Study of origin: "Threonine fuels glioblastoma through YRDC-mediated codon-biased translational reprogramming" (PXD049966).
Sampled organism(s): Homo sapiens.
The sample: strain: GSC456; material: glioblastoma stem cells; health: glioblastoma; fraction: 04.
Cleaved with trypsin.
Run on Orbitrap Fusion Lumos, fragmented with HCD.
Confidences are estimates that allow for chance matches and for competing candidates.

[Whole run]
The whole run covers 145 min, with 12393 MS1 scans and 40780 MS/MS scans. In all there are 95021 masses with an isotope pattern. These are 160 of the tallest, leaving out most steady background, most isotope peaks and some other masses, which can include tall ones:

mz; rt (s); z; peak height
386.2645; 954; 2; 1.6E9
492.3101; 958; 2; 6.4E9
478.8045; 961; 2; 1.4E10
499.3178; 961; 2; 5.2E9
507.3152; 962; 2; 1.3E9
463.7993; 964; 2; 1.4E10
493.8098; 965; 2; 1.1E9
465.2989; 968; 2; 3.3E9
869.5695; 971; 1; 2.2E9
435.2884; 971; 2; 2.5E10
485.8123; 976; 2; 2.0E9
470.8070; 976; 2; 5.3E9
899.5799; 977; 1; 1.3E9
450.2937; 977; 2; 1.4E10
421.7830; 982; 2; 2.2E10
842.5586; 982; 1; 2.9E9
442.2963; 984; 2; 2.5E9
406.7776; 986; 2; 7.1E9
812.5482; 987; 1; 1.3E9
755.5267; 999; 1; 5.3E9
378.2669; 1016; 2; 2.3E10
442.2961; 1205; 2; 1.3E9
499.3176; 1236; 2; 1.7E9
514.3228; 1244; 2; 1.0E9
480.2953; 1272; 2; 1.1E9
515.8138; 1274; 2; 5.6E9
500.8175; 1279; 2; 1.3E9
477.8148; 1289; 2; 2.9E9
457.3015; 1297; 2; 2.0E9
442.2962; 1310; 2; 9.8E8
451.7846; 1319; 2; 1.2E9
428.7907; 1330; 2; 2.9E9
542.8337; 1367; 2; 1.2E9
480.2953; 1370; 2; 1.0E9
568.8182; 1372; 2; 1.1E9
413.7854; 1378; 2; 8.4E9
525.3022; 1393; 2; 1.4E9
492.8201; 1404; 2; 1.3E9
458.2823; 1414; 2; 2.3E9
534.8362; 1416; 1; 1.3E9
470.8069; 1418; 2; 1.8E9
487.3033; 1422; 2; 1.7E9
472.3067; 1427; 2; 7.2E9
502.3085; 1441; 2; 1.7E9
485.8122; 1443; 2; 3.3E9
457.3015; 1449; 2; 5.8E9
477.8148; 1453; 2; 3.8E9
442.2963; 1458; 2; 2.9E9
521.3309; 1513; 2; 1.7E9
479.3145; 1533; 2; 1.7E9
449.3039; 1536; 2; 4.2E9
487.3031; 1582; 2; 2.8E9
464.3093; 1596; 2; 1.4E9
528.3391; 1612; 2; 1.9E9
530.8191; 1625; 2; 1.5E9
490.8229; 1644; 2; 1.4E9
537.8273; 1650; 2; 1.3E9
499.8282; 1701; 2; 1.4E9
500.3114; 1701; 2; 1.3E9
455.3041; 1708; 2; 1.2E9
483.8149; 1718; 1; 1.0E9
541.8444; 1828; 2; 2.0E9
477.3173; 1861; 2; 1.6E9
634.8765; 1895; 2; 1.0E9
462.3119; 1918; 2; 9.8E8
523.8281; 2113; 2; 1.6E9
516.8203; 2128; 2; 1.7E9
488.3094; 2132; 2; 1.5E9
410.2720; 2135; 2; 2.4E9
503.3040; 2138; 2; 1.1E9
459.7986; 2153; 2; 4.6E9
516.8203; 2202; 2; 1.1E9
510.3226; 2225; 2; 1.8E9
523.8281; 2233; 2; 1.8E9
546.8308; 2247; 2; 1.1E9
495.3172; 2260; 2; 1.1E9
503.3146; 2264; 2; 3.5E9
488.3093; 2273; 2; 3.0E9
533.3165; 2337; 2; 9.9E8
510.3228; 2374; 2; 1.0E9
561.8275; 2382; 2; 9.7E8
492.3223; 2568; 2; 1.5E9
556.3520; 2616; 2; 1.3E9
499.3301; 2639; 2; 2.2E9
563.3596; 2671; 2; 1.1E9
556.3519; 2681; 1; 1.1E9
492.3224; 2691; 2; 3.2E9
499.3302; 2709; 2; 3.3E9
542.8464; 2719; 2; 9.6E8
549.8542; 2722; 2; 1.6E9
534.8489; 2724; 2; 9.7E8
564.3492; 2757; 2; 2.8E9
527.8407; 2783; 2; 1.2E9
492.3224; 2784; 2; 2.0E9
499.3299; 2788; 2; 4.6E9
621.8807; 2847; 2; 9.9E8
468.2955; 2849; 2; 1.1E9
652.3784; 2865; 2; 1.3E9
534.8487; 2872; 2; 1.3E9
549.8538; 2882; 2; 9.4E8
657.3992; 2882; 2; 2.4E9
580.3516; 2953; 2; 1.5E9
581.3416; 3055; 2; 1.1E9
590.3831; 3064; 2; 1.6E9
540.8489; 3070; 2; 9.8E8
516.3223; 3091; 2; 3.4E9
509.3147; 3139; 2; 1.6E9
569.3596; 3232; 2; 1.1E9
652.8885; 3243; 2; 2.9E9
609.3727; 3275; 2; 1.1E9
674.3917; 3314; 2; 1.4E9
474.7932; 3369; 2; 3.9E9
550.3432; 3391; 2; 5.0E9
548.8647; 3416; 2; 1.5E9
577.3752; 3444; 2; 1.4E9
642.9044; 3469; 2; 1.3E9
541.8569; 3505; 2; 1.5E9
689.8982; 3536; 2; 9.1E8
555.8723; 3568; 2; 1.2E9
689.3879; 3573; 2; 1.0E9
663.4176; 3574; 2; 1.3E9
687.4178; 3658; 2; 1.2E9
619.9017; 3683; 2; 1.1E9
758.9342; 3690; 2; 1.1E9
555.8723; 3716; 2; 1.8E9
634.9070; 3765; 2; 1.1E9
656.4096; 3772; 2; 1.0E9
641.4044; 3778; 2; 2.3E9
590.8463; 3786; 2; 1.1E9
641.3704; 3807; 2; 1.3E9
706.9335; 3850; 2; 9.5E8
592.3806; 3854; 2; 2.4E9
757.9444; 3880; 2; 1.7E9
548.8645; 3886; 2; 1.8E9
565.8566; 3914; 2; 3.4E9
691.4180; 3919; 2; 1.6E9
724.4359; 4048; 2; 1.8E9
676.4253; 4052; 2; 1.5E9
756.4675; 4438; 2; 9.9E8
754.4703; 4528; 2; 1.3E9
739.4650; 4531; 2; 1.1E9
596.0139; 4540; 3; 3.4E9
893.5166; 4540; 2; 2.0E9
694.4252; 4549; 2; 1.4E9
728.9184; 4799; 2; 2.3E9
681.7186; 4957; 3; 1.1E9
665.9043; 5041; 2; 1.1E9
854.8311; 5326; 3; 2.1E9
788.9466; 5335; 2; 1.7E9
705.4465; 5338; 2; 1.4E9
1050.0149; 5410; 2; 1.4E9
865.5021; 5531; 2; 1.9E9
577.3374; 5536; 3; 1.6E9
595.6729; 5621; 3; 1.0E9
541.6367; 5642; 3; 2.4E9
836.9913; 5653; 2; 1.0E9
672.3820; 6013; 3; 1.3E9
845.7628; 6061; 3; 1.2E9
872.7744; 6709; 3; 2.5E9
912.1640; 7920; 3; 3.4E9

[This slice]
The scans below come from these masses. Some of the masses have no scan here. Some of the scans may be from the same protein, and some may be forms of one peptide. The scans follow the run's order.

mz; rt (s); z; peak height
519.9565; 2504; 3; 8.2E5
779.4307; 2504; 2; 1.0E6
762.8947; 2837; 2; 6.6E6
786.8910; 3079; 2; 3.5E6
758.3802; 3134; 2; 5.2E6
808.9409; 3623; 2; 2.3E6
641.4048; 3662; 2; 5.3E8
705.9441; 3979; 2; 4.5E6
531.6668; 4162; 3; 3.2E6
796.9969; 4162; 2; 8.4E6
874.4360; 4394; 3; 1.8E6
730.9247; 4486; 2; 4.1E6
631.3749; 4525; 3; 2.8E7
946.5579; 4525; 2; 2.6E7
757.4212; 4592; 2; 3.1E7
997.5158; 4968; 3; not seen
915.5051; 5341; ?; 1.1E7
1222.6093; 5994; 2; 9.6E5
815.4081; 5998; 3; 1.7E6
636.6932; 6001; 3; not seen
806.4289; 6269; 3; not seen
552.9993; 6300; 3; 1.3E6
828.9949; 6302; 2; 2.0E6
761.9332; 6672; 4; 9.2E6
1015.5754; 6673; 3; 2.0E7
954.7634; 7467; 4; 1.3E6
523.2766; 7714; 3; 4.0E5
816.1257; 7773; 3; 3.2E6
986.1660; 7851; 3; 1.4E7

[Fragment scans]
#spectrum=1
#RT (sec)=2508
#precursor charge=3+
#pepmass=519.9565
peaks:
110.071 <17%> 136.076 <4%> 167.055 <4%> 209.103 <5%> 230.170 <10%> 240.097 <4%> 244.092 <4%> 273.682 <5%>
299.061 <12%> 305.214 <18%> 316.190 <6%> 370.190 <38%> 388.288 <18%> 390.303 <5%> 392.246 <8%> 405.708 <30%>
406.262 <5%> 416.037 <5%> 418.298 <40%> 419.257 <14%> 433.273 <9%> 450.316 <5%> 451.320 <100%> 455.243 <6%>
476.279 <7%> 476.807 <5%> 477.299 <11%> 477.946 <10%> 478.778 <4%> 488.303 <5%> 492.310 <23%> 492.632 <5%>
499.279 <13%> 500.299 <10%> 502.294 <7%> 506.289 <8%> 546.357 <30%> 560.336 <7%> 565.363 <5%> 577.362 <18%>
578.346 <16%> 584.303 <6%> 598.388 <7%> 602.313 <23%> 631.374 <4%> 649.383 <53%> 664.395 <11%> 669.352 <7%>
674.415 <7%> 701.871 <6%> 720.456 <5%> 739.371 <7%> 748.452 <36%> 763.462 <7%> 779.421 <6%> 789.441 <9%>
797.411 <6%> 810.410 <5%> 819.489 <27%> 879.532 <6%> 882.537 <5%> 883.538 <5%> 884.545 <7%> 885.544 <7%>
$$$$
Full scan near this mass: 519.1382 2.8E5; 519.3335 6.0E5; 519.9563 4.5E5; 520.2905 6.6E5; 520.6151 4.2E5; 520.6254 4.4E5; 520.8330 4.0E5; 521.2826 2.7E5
Candidate: (+304.21)-TATAVAHC(+47.98)K(+304.21) - 0.90
Protein: Small ribosomal subunit protein uS9 (RPS16, P62249)
Marked peaks:
110.07: immonium H
209.10: internal AH
305.21: cleaved tag
370.19: y3 2+
405.71: y4 2+
406.26: b1
451.32: y1
455.24: y5 2+
477.30: b2
478.78: b7 2+
560.34: b3-H2O
578.35: b3
584.30: y2-H2O
602.31: y2
631.37: b4-H2O
649.38: b4
720.46: a5
739.37: y3
748.45: b5
810.41: y4
819.49: b6

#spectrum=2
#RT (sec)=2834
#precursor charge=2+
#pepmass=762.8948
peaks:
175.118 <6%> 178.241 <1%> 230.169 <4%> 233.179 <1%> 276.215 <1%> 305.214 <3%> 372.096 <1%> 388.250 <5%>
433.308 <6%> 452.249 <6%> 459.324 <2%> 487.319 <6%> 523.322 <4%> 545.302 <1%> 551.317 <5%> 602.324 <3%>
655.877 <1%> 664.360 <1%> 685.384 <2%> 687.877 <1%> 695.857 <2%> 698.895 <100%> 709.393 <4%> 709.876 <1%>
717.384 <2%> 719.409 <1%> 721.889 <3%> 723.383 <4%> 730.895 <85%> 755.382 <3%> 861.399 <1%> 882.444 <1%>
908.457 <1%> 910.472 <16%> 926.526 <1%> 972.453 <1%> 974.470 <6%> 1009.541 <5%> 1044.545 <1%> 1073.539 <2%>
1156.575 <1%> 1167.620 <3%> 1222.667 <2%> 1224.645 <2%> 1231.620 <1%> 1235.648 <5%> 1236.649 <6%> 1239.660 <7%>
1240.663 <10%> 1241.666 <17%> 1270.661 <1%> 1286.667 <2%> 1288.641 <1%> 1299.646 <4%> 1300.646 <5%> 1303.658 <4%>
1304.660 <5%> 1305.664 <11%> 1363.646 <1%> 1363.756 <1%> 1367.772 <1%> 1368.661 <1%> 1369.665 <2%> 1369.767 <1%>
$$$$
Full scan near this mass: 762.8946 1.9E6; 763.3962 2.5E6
Candidate: (+304.21)-M(+15.99)VPAGM(+15.99)GAGLER - 0.90
Protein: Heterogeneous nuclear ribonucleoprotein M (HNRNPM, P52272)
Marked peaks:
175.12: y1
305.21: cleaved tag
452.25: b1
487.32: b2-CH4SO
523.32: a2
545.30: y5
551.32: b2
602.32: y6
719.41: b4
730.90: p-CH4SO 2+
910.47: y10-CH4SO
974.47: y10
1009.54: y11-CH4SO
1044.55: b9-CH4SO
1073.54: y11
1286.67: b11-CH4SO

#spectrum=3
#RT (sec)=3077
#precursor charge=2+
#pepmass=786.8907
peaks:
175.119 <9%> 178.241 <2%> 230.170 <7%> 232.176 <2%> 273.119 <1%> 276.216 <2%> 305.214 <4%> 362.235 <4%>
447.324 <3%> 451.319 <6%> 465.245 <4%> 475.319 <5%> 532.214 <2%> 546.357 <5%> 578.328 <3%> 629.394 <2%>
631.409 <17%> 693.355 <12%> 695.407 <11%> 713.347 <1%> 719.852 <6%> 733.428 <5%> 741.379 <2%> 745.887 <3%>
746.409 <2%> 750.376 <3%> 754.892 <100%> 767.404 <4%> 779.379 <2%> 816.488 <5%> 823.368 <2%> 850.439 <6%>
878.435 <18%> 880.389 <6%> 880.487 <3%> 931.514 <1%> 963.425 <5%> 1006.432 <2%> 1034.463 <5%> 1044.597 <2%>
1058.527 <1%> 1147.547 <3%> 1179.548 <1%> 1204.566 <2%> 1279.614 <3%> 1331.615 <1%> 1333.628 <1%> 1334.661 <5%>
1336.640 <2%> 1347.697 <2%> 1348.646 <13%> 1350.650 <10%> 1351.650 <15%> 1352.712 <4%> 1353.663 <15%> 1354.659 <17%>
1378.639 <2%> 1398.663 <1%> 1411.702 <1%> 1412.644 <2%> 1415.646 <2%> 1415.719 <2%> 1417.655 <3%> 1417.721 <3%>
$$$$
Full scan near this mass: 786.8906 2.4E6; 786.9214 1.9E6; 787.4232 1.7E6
Candidate: (+304.21)-GLAM(+15.99)GGGGGASFDR - 0.80
Protein: Heterogeneous nuclear ribonucleoprotein M (HNRNPM, P52272), if the peptide is right
Marked peaks:
175.12: y1
273.12: y2-NH3
305.21: cleaved tag
362.24: b1
447.32: a2
475.32: b2
546.36: b3
629.39: b4-CH4SO
754.89: p-CH4SO 2+
823.37: y9
880.39: y10
963.43: y11-CH4SO
1034.46: y12-CH4SO
1147.55: y13-CH4SO
1334.66: b13-CH4SO
1398.66: b13

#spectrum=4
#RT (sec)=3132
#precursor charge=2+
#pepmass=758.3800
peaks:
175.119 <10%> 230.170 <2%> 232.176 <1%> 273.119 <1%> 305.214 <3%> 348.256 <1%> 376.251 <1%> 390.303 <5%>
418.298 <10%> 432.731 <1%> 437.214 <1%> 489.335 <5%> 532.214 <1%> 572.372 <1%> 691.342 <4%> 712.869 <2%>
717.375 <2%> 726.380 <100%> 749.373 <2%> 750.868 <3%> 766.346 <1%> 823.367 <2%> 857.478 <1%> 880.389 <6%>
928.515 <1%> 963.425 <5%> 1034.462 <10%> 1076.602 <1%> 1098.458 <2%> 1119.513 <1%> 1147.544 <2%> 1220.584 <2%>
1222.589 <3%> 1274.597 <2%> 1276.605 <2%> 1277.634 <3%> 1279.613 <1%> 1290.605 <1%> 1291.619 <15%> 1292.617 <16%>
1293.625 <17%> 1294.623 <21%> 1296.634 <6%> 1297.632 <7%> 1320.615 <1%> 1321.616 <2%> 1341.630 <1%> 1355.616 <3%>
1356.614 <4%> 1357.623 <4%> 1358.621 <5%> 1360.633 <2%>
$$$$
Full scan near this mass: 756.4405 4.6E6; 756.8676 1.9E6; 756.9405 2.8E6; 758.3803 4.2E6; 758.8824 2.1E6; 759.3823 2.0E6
Candidate: (+304.21)-LAM(+15.99)GGGGGASFDR - 0.90
Protein: Heterogeneous nuclear ribonucleoprotein M (HNRNPM, P52272)
Marked peaks:
175.12: y1
273.12: y2-NH3
305.21: cleaved tag
390.30: a1
418.30: b1
437.21: y3
489.34: b2
572.37: b3-CH4SO
726.38: p-CH4SO 2+
749.37: p-H2O 2+
766.35: y8
823.37: y9
857.48: b8-CH4SO
880.39: y10
928.52: b9-CH4SO
963.43: y11-CH4SO
1034.46: y12-CH4SO
1098.46: y12
1277.63: b12-CH4SO
1341.63: b12

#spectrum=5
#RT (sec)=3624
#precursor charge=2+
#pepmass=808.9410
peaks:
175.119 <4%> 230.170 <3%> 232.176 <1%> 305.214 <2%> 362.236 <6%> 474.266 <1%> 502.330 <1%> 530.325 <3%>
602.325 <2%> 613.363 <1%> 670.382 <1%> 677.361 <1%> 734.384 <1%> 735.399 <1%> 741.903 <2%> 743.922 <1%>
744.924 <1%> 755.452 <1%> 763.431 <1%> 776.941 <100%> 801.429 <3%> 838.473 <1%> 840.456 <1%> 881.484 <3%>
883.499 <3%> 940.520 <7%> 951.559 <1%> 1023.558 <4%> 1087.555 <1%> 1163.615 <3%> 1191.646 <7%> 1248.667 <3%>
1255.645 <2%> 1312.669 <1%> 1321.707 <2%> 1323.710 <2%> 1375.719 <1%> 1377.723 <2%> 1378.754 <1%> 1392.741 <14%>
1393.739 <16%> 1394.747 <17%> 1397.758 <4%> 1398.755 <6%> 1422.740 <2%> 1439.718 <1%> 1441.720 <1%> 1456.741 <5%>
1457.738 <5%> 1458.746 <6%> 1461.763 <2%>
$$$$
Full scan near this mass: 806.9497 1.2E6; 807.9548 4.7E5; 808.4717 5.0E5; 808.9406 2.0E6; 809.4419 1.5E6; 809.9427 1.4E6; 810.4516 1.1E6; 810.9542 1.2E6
Candidate: (+304.21)-GPAM(+15.99)GPALGAGIER - 0.90
Protein: Heterogeneous nuclear ribonucleoprotein M (HNRNPM, P52272)
Marked peaks:
175.12: y1
305.21: cleaved tag
362.24: b1
474.27: y4
502.33: a3
530.33: b3
602.33: y6
613.36: b4-CH4SO
670.38: b5-CH4SO
677.36: b4
734.38: b5
776.94: p-CH4SO 2+
838.47: b7-CH4SO
883.50: y9
940.52: y10
951.56: b8-CH4SO
1023.56: y11-CH4SO
1087.56: y11
1191.65: y13-CH4SO
1255.65: y13

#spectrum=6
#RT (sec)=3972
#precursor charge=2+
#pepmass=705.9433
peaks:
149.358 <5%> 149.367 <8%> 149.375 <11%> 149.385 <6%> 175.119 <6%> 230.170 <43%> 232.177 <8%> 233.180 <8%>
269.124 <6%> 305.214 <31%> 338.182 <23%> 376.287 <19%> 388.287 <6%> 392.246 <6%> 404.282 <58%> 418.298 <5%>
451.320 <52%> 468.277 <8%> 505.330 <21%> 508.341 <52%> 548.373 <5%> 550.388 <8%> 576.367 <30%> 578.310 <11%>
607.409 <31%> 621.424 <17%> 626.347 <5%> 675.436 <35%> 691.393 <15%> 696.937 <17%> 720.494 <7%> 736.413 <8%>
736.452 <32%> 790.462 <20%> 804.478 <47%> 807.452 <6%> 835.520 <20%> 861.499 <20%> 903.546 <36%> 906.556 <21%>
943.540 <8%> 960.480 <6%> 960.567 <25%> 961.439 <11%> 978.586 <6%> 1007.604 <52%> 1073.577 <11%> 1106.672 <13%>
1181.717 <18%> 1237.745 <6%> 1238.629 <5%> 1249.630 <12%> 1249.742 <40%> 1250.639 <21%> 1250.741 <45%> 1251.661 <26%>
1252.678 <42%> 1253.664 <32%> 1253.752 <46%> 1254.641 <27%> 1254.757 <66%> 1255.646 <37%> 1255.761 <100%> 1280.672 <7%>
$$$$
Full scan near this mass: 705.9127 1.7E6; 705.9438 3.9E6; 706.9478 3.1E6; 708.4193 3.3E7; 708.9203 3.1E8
Candidate: (+304.21)-VTAVEVGK(+304.21) - 0.99
Protein: ATPase MORC2 (MORC2, Q9Y6X9)
Marked peaks:
305.21: cleaved tag
376.29: a1
404.28: b1
451.32: y1
505.33: b2
508.34: y2
548.37: a3
576.37: b3
607.41: y3
675.44: b4
696.94: p-H2O 2+
736.45: y4
804.48: b5
835.52: y5
903.55: b6
906.56: y6
960.57: b7
1007.60: y7

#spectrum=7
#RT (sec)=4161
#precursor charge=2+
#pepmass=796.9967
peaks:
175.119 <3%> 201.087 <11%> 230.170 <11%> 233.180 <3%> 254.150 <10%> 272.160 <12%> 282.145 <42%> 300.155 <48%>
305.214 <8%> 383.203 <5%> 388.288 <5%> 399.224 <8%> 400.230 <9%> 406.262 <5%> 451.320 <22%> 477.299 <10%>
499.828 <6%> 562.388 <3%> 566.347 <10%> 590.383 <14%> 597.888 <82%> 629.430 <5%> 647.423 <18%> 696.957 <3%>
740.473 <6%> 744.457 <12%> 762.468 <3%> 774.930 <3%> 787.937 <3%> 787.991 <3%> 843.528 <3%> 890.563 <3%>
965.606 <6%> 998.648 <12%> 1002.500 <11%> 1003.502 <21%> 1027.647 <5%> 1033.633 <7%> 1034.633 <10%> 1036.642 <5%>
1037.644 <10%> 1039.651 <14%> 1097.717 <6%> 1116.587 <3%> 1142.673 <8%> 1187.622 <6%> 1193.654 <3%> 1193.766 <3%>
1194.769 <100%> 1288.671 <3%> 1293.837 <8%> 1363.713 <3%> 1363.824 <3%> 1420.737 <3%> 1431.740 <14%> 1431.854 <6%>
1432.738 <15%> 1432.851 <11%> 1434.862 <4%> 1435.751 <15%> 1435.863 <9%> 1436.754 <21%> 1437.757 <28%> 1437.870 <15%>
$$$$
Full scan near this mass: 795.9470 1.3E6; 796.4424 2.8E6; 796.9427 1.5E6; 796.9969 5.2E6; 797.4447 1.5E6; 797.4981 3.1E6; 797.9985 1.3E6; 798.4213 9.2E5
Candidate: (+42.01)-ASVVPVK(+304.21)DK(+304.21) - 0.99
Protein: Isoform 2 of ATP synthase F(0) complex subunit f, mitochondrial (ATP5MF, P56134-2)
Marked peaks:
201.09: b2
272.16: a3
282.15: b3-H2O
300.16: b3
305.21: cleaved tag
399.22: b4
451.32: y1
566.35: y2
597.89: y5 2+
629.43: internal PVK(+304.21)
647.42: y6 2+
696.96: y7 2+
740.47: y8 2+
744.46: internal PVK(+304.21)D
787.99: p-H2O 2+
998.65: y3
1027.65: b7
1097.72: y4
1142.67: b8
1194.77: y5
1293.84: y6

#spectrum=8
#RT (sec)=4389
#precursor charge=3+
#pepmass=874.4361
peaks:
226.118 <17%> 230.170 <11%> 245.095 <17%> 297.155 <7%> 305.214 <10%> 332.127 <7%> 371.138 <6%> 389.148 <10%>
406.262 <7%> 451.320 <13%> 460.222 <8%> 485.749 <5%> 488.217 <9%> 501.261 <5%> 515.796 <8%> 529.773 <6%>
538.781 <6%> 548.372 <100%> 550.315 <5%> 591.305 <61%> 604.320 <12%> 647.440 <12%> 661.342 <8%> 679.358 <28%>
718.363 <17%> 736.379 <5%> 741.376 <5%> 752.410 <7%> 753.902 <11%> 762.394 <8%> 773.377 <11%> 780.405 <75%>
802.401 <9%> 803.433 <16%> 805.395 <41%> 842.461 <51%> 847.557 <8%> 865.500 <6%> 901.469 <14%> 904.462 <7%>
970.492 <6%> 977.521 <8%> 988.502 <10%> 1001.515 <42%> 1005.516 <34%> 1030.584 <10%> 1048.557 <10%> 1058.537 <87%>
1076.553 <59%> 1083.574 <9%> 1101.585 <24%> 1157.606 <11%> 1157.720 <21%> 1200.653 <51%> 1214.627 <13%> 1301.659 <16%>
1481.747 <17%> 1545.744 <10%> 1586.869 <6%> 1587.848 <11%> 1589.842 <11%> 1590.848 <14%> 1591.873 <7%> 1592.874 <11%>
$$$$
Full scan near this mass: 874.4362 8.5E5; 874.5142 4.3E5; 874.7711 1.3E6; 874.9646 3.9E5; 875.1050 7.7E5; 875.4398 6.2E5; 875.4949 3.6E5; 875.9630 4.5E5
Candidate: (+304.21)-TGSETPQAPM(+15.99)SGVGPVSGGPGGFGR(+14.02) - 0.80
Protein: Paraspeckle component 1 (PSPC1, Q8WXF1), if the peptide is right
Marked peaks:
226.12: internal PQ
245.10: internal PM(+15.99)
297.16: internal PQA
305.21: cleaved tag
332.13: internal PM(+15.99)S
389.15: internal PM(+15.99)SG
406.26: b1
488.22: internal PM(+15.99)SGV
501.26: y11 2+
529.77: y12 2+
550.32: b3
604.32: y6
661.34: y7
679.36: b4
718.36: y8
741.38: y17-CH4SO 2+
752.41: a5
762.39: b5-H2O
773.38: y17 2+
780.41: b5
805.40: y9
904.46: y10
977.52: a7
1001.52: y11
1005.52: b7
1048.56: a8
1058.54: y12
1076.55: b8
1157.61: y13
1214.63: y14
1301.66: y15
1481.75: y17-CH4SO
1545.74: y17

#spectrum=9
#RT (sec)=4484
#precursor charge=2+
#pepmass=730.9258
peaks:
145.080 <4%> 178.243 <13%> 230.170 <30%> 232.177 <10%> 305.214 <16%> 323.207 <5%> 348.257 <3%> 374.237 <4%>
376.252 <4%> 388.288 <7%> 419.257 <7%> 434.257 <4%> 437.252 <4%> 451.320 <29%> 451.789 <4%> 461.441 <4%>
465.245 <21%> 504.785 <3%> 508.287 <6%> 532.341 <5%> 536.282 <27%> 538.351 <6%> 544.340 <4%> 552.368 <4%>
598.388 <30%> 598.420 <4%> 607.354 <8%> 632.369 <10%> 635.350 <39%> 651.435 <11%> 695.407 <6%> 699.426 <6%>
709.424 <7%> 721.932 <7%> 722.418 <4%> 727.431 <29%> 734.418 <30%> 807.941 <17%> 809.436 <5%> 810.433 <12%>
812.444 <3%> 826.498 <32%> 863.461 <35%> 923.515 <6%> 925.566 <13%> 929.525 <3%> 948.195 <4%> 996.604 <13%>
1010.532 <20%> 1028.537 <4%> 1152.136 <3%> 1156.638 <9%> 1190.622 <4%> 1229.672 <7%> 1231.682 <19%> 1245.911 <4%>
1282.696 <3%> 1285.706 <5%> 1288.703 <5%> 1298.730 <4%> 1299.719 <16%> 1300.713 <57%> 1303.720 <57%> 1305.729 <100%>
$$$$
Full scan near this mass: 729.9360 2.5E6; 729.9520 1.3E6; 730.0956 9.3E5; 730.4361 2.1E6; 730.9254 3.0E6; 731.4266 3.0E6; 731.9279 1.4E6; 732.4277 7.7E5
Candidate: (+304.21)-C(+57.02)AVVEFK(+304.21) - 0.99
Protein: Heterogeneous nuclear ribonucleoprotein M (HNRNPM, P52272)
Marked peaks:
305.21: cleaved tag
437.25: a1
451.32: y1
465.25: b1
508.29: a2
536.28: b2
598.39: y2
607.35: a3
635.35: b3
709.42: y3-H2O
722.42: p-NH3 2+
727.43: y3
734.42: b4
826.50: y4
863.46: b5
925.57: y5
996.60: y6
1010.53: b6

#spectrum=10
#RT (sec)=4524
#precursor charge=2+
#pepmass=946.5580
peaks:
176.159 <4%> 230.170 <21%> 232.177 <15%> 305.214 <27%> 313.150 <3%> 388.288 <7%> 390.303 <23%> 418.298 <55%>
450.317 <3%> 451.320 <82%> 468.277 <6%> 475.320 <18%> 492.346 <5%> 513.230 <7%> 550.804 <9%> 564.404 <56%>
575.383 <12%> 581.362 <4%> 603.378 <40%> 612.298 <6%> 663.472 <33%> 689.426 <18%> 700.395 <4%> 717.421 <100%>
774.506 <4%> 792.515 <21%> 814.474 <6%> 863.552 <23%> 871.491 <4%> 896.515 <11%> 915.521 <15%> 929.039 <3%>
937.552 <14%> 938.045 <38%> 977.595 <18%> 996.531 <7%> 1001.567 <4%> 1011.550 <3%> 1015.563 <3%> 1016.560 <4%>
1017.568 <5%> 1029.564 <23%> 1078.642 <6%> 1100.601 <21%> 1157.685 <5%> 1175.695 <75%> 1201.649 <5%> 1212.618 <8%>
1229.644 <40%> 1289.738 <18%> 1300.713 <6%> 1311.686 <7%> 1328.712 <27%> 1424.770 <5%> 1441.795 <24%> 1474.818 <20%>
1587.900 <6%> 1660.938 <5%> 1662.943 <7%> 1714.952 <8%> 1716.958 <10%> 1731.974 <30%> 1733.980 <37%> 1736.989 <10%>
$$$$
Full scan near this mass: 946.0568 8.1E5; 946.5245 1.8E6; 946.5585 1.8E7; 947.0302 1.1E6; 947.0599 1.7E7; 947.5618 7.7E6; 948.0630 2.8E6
Candidate: (+304.21)-LGQNPTNAEVLK(+304.21) - 0.99
Protein: Myosin light polypeptide 6 (MYL6, P60660) (or a close relative)
Marked peaks:
305.21: cleaved tag
313.15: internal NPT
390.30: a1
418.30: b1
451.32: y1
475.32: b2
513.23: internal PTNAE
564.40: y2
575.38: a3
603.38: b3
612.30: internal PTNAEV
663.47: y3
689.43: a4
700.40: b4-NH3
717.42: b4
774.51: y4-H2O
792.52: y4
814.47: b5
863.55: y5
915.52: b6
937.55: p-H2O 2+
938.05: p-NH3 2+
977.60: y6
1001.57: a7
1011.55: b7-H2O
1029.56: b7
1078.64: y7
1100.60: b8
1157.69: y8-H2O
1175.70: y8
1201.65: a9
1212.62: b9-NH3
1229.64: b9
1289.74: y9
1300.71: a10
1311.69: b10-NH3
1328.71: b10
1424.77: b11-NH3
1441.80: b11
1474.82: y11

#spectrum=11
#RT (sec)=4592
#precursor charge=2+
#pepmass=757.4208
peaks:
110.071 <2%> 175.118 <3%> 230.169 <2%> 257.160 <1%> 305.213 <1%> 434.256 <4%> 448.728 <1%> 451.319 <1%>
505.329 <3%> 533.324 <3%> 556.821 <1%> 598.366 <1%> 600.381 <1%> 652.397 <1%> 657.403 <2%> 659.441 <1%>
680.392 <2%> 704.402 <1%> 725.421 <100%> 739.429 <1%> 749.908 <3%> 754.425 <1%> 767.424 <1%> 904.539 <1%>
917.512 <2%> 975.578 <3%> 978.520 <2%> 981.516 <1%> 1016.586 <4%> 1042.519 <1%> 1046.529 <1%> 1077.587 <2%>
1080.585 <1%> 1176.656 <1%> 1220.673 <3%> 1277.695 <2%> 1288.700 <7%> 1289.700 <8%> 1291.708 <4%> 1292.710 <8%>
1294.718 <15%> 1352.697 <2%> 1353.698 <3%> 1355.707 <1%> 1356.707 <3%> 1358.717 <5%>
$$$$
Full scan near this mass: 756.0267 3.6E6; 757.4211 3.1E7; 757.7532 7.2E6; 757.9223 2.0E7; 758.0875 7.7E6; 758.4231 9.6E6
Candidate: (+304.21)-EVFSM(+15.99)AGVVVR - 0.90
Protein: Heterogeneous nuclear ribonucleoprotein M (HNRNPM, P52272)
Marked peaks:
175.12: y1
257.16: y2-NH3
305.21: cleaved tag
434.26: b1
505.33: a2
533.32: b2
600.38: y6
652.40: a3
680.39: b3
725.42: p-CH4SO 2+
739.43: a4
767.42: b4
917.51: y9-CH4SO
978.52: b7-CH4SO
981.52: y9
1016.59: y10-CH4SO
1042.52: b7
1077.59: b8-CH4SO
1080.59: y10
1176.66: b9-CH4SO

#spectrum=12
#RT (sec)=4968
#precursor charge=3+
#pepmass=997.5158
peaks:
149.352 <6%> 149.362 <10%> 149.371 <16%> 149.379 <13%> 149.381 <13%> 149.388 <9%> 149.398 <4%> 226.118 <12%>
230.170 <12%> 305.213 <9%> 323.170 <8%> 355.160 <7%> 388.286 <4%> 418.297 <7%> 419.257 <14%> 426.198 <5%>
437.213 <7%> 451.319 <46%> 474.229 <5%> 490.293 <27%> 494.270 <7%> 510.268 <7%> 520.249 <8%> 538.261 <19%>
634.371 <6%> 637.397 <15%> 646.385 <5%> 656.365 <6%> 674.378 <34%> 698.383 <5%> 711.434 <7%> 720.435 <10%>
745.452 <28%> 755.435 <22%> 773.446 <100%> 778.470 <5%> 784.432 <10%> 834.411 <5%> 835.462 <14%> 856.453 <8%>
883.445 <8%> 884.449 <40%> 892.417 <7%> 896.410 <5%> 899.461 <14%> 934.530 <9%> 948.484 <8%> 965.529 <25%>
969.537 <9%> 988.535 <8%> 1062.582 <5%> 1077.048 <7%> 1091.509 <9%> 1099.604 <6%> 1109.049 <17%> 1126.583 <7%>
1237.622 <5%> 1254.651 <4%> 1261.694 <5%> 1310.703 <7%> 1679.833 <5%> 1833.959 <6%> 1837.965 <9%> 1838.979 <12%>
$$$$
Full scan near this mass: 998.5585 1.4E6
Candidate: (+304.21)-NAPSVPPQNTPQEAQQVDM(+15.99)WK(+304.21) via the M+1 peak - 0.98
Protein: Cleavage stimulation factor subunit 3 (CSTF3, Q12996)
Marked peaks:
226.12: internal PQ
305.21: cleaved tag
323.17: internal PPQ
355.16: internal PQE
419.26: b1
426.20: internal PQEA
437.21: internal PPQN
451.32: y1
490.29: b2
538.26: internal PPQNT
637.40: y2
646.39: a4
656.37: b4-H2O
674.38: b4
720.44: y3-CH4SO
745.45: a5
755.44: b5-H2O
773.45: b5
784.43: y3
835.46: y4-CH4SO
899.46: y4
934.53: y5-CH4SO
1062.58: y6-CH4SO
1077.05: y16-CH4SO 2+
1109.05: y16 2+
1126.58: y6
1237.62: y7-NH3
1254.65: y7
1310.70: b10
1679.83: y11

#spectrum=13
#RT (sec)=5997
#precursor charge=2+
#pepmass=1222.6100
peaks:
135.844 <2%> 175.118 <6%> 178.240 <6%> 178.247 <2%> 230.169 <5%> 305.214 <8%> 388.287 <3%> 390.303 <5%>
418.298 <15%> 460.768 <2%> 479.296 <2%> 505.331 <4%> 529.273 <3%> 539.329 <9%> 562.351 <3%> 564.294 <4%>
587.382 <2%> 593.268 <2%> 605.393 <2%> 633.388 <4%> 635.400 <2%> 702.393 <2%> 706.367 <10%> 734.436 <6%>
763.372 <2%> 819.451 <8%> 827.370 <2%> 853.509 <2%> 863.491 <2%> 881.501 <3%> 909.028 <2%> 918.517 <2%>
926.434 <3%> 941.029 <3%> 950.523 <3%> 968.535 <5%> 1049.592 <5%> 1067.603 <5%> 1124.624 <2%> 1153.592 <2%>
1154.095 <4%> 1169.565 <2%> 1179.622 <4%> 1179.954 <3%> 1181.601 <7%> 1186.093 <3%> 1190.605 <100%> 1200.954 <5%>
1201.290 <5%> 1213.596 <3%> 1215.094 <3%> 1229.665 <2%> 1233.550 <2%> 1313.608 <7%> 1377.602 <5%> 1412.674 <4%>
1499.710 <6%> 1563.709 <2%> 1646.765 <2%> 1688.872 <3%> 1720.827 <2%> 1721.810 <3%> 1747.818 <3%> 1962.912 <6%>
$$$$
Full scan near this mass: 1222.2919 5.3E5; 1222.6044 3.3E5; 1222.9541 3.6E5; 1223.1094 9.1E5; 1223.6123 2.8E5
Candidate: (+304.21)-ISGATFSVGSGSVYAYGVM(+15.99)DR - 0.99
Protein: Proteasome subunit beta type-5 (PSMB5, P28074)
Marked peaks:
175.12: y1
305.21: cleaved tag
390.30: a1
418.30: b1
505.33: b2
529.27: y5-CH4SO
562.35: b3
593.27: y5
605.39: a4
633.39: b4
734.44: b5
763.37: y7-CH4SO
827.37: y7
853.51: a6
863.49: b6-H2O
881.50: b6
926.43: y8-CH4SO
950.52: b7-H2O
968.54: b7
1049.59: b8-H2O
1067.60: b8
1124.62: b9
1190.61: p-CH4SO 2+
1213.60: p-H2O 2+
1233.55: y11
1313.61: y13-CH4SO
1377.60: y13
1412.67: y14-CH4SO
1499.71: y15-CH4SO
1563.71: y15
1688.87: b15
1747.82: y17-CH4SO
1962.91: y20-CH4SO

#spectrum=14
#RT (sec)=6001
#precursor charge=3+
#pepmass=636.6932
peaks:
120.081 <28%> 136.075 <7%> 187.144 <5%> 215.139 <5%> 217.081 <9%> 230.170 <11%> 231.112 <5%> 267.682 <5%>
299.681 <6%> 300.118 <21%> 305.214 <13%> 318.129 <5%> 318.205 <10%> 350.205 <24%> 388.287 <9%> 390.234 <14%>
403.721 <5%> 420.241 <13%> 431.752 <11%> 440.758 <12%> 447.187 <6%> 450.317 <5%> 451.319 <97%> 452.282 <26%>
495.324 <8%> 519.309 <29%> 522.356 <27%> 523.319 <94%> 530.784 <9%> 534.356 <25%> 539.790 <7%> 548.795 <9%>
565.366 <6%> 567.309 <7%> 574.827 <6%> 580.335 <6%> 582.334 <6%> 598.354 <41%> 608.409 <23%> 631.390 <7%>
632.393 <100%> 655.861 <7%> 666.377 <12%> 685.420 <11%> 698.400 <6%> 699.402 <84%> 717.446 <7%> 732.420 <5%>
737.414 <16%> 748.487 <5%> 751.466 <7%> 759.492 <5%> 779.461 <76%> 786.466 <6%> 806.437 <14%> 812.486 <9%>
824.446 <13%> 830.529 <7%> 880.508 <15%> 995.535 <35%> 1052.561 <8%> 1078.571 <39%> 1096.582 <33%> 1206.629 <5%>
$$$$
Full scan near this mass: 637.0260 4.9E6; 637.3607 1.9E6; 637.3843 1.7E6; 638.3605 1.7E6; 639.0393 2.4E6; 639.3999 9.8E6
Candidate: (+304.21)-DVLFTDTITM(+15.99)K(+304.21) - 0.99
Protein: Rapamycin-insensitive companion of mTOR (RICTOR, Q6R327)
Marked peaks:
120.08: immonium F
187.14: internal TI-CO
215.14: internal TI
217.08: internal TD
267.68: y2-CH4SO 2+
299.68: y2 2+
300.12: internal TDT-H2O
305.21: cleaved tag
318.13: internal TDT
318.21: y3-CH4SO 2+
350.21: y3 2+
420.24: b1
451.32: y1
519.31: b2
534.36: y2-CH4SO
598.35: y2
632.39: b3
699.40: y3
748.49: y4-CH4SO
751.47: a4
779.46: b4
812.49: y4
880.51: b5
995.54: b6
1078.57: b7-H2O
1096.58: b7
Probably co-isolated: (+304.21)-DFVASIDATYAK(+304.21) (3+), giving y2 522.36, b2 567.31, b3 666.38, y3 685.42, b4 737.41, y4 786.47, b5 824.45, b7 1052.56

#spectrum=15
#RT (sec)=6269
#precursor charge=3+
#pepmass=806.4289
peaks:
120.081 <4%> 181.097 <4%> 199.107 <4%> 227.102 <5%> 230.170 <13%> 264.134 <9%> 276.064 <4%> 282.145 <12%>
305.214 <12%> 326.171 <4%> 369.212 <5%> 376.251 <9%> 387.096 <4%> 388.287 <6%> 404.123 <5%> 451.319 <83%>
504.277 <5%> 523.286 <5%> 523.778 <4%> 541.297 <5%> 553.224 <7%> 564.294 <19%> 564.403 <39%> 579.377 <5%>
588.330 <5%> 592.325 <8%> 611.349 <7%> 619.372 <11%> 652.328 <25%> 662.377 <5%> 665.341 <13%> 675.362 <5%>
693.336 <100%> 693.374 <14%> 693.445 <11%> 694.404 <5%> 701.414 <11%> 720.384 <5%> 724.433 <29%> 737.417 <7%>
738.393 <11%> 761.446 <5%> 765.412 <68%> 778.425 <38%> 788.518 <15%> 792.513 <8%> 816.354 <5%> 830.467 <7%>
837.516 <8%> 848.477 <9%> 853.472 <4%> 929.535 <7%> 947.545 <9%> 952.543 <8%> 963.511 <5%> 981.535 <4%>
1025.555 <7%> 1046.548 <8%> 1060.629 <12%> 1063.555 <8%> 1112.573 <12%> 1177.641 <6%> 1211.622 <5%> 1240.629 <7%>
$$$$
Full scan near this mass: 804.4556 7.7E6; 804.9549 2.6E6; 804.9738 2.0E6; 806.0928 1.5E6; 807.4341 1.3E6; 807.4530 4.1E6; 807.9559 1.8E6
Candidate: (+304.21)-AM(+15.99)EIPTTIQC(+57.02)DLC(+57.02)LK(+304.21) - 0.99
Protein: ATPase MORC2 (MORC2, Q9Y6X9)
Marked peaks:
181.10: internal PT-H2O
199.11: internal PT
276.06: internal C(+57.02)D
305.21: cleaved tag
376.25: b1
404.12: internal QC(+57.02)D
451.32: y1
523.29: b2
541.30: internal PTTIQ
564.40: y2
588.33: b3-CH4SO
652.33: b3
701.41: b4-CH4SO
724.43: y3
737.42: a4
765.41: b4
837.52: y4
952.54: y5
963.51: b6
1046.55: b7-H2O
1112.57: y6
1177.64: b8
1240.63: y7

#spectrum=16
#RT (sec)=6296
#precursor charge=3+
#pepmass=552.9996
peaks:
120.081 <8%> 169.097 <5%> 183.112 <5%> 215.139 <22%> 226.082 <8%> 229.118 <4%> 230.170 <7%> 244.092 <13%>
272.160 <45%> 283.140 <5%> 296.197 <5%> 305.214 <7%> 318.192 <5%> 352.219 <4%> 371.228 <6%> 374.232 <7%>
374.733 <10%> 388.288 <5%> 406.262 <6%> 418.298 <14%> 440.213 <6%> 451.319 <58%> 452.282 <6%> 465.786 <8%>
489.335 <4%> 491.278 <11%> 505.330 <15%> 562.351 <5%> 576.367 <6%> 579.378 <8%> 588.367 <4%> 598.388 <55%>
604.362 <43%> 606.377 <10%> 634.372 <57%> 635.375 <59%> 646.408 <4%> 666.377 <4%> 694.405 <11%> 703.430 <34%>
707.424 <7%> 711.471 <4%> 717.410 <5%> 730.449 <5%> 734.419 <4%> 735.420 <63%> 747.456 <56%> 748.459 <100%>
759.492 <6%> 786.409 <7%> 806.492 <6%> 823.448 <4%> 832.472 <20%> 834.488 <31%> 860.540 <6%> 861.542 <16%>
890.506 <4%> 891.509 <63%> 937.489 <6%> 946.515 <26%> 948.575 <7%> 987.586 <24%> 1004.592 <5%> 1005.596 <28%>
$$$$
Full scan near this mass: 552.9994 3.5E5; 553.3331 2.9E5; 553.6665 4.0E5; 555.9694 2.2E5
Candidate: (+304.21)-EGIVENLFK(+304.21) - 0.99
Protein: DDB1- and CUL4-associated factor 1 (DCAF1, Q9Y4B6)
Marked peaks:
120.08: immonium F
305.21: cleaved tag
406.26: a1
451.32: y1
491.28: b2
576.37: a3
598.39: y2
604.36: b3
703.43: b4
711.47: y3
832.47: b5
946.52: b6

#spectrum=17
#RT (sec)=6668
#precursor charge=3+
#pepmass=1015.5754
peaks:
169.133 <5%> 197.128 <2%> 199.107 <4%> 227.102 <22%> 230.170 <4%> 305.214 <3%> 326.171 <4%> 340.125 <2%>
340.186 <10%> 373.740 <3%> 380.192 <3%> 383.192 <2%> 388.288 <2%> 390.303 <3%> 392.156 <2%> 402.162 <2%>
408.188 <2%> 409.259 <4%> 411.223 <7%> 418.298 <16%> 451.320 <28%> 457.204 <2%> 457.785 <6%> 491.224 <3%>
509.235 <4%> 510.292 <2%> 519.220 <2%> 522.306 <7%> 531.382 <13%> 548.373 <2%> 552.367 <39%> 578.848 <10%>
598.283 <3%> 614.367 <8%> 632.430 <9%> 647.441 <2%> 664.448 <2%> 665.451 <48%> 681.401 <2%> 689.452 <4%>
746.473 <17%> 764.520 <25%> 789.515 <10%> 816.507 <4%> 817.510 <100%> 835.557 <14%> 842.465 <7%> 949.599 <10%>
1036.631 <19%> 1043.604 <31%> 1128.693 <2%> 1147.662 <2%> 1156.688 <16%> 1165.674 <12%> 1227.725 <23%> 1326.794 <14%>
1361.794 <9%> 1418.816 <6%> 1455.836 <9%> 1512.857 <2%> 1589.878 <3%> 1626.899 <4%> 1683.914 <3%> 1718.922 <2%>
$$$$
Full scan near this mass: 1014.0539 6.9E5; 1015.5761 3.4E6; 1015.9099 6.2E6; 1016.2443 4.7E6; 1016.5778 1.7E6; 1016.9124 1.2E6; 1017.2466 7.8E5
Candidate: (+304.21)-IITGGAPELAVEGNGPVESNAVLTK(+304.21) - 0.99
Protein: Cleavage stimulation factor subunit 3 (CSTF3, Q12996)
Marked peaks:
169.13: internal PV-CO
197.13: internal PV
199.11: internal PE-CO
227.10: internal PE
305.21: cleaved tag
326.17: internal PVE
340.19: internal PEL
383.19: internal GPVE
390.30: a1
402.16: internal ESNA
411.22: internal APEL
418.30: b1
451.32: y1
510.29: internal PELAV
531.38: b2
552.37: y2
598.28: internal PVESNA
632.43: b3
647.44: y3-H2O
665.45: y3
681.40: y10 2+
689.45: b4
746.47: b5
764.52: y4
789.52: a6
817.51: b6
835.56: y5
949.60: y6
1036.63: y7
1043.60: b8
1128.69: a9
1147.66: y8-H2O
1156.69: b9
1165.67: y8
1227.73: b10
1326.79: b11
1361.79: y10
1418.82: y11
1455.84: b12
1512.86: b13
1589.88: y13
1626.90: b14
1683.91: b15
1718.92: y14

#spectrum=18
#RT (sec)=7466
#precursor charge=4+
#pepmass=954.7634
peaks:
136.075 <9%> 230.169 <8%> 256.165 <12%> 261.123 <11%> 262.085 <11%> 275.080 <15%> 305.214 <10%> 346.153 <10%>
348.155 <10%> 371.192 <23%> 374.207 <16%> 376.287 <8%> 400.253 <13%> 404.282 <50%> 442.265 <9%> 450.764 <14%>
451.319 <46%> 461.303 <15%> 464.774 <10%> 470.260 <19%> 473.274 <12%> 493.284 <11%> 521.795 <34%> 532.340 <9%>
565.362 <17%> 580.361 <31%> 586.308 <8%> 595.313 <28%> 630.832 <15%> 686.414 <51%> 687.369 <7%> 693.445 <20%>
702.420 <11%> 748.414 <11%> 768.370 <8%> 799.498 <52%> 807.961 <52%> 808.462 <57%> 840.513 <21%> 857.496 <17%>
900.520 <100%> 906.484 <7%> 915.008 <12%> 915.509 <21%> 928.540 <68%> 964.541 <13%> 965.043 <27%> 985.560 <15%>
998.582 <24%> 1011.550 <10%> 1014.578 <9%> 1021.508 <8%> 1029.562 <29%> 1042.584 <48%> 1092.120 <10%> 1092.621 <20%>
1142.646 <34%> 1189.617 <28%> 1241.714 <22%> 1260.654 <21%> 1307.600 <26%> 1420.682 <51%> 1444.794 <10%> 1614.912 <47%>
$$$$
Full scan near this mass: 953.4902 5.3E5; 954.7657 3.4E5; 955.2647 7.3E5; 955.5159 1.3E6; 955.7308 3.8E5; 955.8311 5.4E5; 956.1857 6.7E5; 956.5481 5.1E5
Candidate: (+304.21)-VGPQLEGGM(+15.99)AC(+57.02)GGVVGVVDVPYLVLEPTHNK(+304.21) - 0.99
Protein: ATPase MORC2 (MORC2, Q9Y6X9)
Marked peaks:
136.08: immonium Y
256.17: internal GVV
261.12: internal PY
262.09: internal GGM(+15.99)
275.08: internal C(+57.02)GG
305.21: cleaved tag
371.19: internal QLE
374.21: internal PYL
376.29: a1
404.28: b1
450.76: y5 2+
451.32: y1
461.30: b2
473.27: internal VPYL
565.36: y2
686.41: b4
702.42: y3
799.50: b5
807.96: y11 2+
808.46: y11 2+ 13C
857.50: y12 2+
900.52: y5
915.01: y13 2+
915.51: y13 2+ 13C
928.54: b6
964.54: y14 2+
965.04: y14 2+ 13C
985.56: b7
1011.55: y6-H2O
1029.56: y6
1042.58: b8
1092.12: y17 2+
1092.62: y17 2+ 13C
1142.65: y7
1189.62: b9
1241.71: y8
1260.65: b10
1420.68: b11
1614.91: y11
Probably co-isolated: (+304.21)-QVSEGTDNGDLPSYVSAFIEK(+304.21) (3+), giving b2 532.34, y2 580.36, y3 693.45, b4 748.41, y4 840.51, b6 906.48, y6 998.58, b7 1021.51, b10 1307.60, y10 1444.79

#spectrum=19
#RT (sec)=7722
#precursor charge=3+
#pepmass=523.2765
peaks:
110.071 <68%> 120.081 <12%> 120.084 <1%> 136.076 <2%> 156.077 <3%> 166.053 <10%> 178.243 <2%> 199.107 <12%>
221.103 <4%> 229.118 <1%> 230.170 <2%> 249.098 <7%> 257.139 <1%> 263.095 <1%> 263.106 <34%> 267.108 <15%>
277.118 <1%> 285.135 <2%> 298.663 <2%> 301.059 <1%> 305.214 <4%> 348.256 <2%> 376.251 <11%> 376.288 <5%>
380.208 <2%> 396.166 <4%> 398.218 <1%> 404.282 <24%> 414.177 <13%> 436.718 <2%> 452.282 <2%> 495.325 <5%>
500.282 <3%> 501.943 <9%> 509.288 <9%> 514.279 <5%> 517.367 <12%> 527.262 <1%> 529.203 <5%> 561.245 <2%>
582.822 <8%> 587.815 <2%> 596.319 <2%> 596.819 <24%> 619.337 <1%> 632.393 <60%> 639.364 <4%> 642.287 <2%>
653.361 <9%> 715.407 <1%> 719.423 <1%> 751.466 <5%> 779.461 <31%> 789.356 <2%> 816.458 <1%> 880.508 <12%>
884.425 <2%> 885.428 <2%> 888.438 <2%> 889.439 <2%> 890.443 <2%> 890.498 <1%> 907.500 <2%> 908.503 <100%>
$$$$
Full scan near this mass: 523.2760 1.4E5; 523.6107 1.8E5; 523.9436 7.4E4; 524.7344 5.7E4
Candidate: (+304.21)-VLDFEHFLPM(+15.99) - 0.99
Protein: Myosin light polypeptide 6 (MYL6, P60660)
Marked peaks:
110.07: immonium H
120.08: immonium F
166.05: y1
199.11: y2-CH4SO
229.12: internal LD
249.10: internal EH-H2O
257.14: internal HF-CO
263.11: y2
267.11: internal EH
277.12: internal FE
285.14: internal HF
305.21: cleaved tag
376.29: a1
396.17: internal FEH-H2O
398.22: internal HFL
404.28: b1
414.18: internal FEH
501.94: p-CH4SO 3+
514.28: b6-H2O 2+
517.37: b2
527.26: internal EHFL
529.20: internal DFEH
561.25: internal FEHF
587.82: b7-H2O 2+
596.32: y5-CH4SO
596.82: b7 2+
632.39: b3
653.36: b8 2+
751.47: a4
779.46: b4
789.36: y6
880.51: a5
890.50: b5-H2O
908.50: b5

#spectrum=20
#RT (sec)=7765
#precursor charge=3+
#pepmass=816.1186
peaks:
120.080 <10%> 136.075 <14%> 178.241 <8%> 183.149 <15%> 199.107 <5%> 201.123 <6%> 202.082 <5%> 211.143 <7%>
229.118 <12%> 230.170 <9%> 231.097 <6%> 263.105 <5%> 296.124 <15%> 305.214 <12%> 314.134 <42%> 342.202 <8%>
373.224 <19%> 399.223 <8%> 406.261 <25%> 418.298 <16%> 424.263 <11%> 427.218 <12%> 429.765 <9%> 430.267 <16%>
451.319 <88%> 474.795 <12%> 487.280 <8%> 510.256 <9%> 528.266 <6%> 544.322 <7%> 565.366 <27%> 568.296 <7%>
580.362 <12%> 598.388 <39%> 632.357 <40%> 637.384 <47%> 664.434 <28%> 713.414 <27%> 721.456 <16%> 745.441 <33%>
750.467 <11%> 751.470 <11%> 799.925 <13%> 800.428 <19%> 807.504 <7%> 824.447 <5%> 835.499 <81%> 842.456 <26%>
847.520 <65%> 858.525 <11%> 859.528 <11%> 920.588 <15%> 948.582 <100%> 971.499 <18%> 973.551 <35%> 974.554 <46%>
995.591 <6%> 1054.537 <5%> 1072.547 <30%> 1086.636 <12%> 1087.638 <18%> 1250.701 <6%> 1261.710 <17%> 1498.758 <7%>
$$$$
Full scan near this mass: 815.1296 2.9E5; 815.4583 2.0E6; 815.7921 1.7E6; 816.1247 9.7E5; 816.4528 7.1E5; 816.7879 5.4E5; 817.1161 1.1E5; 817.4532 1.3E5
Candidate: (+304.21)-LFVGNLPTDITEEDFK(+304.21) - 0.99
Protein: Paraspeckle component 1 (PSPC1, Q8WXF1)
Marked peaks:
120.08: immonium F
183.15: internal LP-CO
199.11: internal PT
201.12: internal DI-CO
211.14: internal LP
229.12: internal DI
231.10: internal TE
296.12: internal PTD-H2O
305.21: cleaved tag
314.13: internal PTD
418.30: b1
427.22: internal LPTD
451.32: y1
528.27: y6-NH3 2+
565.37: b2
598.39: y2
664.43: b3
713.41: y3
721.46: b4
807.50: a5
824.45: y4-H2O
835.50: b5
842.46: y4
920.59: a6
948.58: b6
971.50: y5
1054.54: y6-H2O
1072.55: y6
1261.71: b9
1498.76: y10
Probably co-isolated: (+304.21)-TPEIIDLYSNFPIGEK(+304.21) (3+), giving y2 580.36, b3 632.36, y3 637.38, b4 745.44, y4 750.47, y5 847.52, b5 858.53, b6 973.55, b7 1086.64

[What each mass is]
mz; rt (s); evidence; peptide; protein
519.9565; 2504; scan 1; (+304.21)-TATAVAHC(+47.98)K(+304.21); RPS16
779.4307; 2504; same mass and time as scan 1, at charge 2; (+304.21)-TATAVAHC(+47.98)K(+304.21); RPS16
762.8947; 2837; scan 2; (+304.21)-M(+15.99)VPAGM(+15.99)GAGLER; HNRNPM
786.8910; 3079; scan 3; (+304.21)-GLAM(+15.99)GGGGGASFDR (uncertain); HNRNPM, if the peptide is right
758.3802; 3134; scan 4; (+304.21)-LAM(+15.99)GGGGGASFDR; HNRNPM
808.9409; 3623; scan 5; (+304.21)-GPAM(+15.99)GPALGAGIER; HNRNPM
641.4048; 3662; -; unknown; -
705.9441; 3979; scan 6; (+304.21)-VTAVEVGK(+304.21); MORC2
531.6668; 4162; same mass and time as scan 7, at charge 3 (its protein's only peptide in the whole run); (+42.01)-ASVVPVK(+304.21)DK(+304.21); ATP5MF (rests on one peptide)
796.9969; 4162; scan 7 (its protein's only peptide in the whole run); (+42.01)-ASVVPVK(+304.21)DK(+304.21); ATP5MF (rests on one peptide)
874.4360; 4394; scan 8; (+304.21)-TGSETPQAPM(+15.99)SGVGPVSGGPGGFGR(+14.02) (uncertain); PSPC1, if the peptide is right
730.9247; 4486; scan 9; (+304.21)-C(+57.02)AVVEFK(+304.21); HNRNPM
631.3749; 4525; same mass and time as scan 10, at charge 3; (+304.21)-LGQNPTNAEVLK(+304.21); MYL6 (or a close relative)
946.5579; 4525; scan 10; (+304.21)-LGQNPTNAEVLK(+304.21); MYL6 (or a close relative)
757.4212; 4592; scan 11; (+304.21)-EVFSM(+15.99)AGVVVR; HNRNPM
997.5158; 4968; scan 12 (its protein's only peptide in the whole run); (+304.21)-NAPSVPPQNTPQEAQQVDM(+15.99)WK(+304.21) via the M+1 peak; CSTF3 (rests on one peptide)
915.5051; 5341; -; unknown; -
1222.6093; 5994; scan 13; (+304.21)-ISGATFSVGSGSVYAYGVM(+15.99)DR; PSMB5
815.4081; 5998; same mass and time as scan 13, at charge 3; (+304.21)-ISGATFSVGSGSVYAYGVM(+15.99)DR; PSMB5
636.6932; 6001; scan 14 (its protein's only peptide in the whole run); (+304.21)-DVLFTDTITM(+15.99)K(+304.21); RICTOR (rests on one peptide)
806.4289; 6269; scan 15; (+304.21)-AM(+15.99)EIPTTIQC(+57.02)DLC(+57.02)LK(+304.21); MORC2
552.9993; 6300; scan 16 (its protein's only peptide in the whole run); (+304.21)-EGIVENLFK(+304.21); DCAF1 (rests on one peptide)
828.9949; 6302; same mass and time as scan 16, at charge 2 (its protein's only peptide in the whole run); (+304.21)-EGIVENLFK(+304.21); DCAF1 (rests on one peptide)
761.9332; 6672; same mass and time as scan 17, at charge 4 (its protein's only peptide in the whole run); (+304.21)-IITGGAPELAVEGNGPVESNAVLTK(+304.21); CSTF3 (rests on one peptide)
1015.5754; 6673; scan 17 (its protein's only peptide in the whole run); (+304.21)-IITGGAPELAVEGNGPVESNAVLTK(+304.21); CSTF3 (rests on one peptide)
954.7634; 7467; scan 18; (+304.21)-VGPQLEGGM(+15.99)AC(+57.02)GGVVGVVDVPYLVLEPTHNK(+304.21); MORC2
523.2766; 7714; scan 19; (+304.21)-VLDFEHFLPM(+15.99); MYL6
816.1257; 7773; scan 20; (+304.21)-LFVGNLPTDITEEDFK(+304.21); PSPC1
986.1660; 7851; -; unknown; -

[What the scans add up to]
- Scans 2, 4, 5, 9 and 11: 5 peptides of Heterogeneous nuclear ribonucleoprotein M (HNRNPM, P52272). These scans cover residues 114-120, 222-232, 532-543, 593-606 and 609-621 of its 730 residues. Scan 3 may belong here too.
- Scans 6, 15 and 18: 3 peptides of ATPase MORC2 (MORC2, Q9Y6X9). These scans cover residues 397-427, 490-504 and 812-819 of its 1032 residues.
- Scans 10 and 19: 2 peptides of Myosin light polypeptide 6 (MYL6, P60660). These scans cover residues 39-50 and 64-73 of its 151 residues. 1 of the peptides could also come from a close relative.
- Scans 12 and 17: 2 peptides of Cleavage stimulation factor subunit 3 (CSTF3, Q12996). These scans cover residues 233-253 and 658-682 of its 717 residues.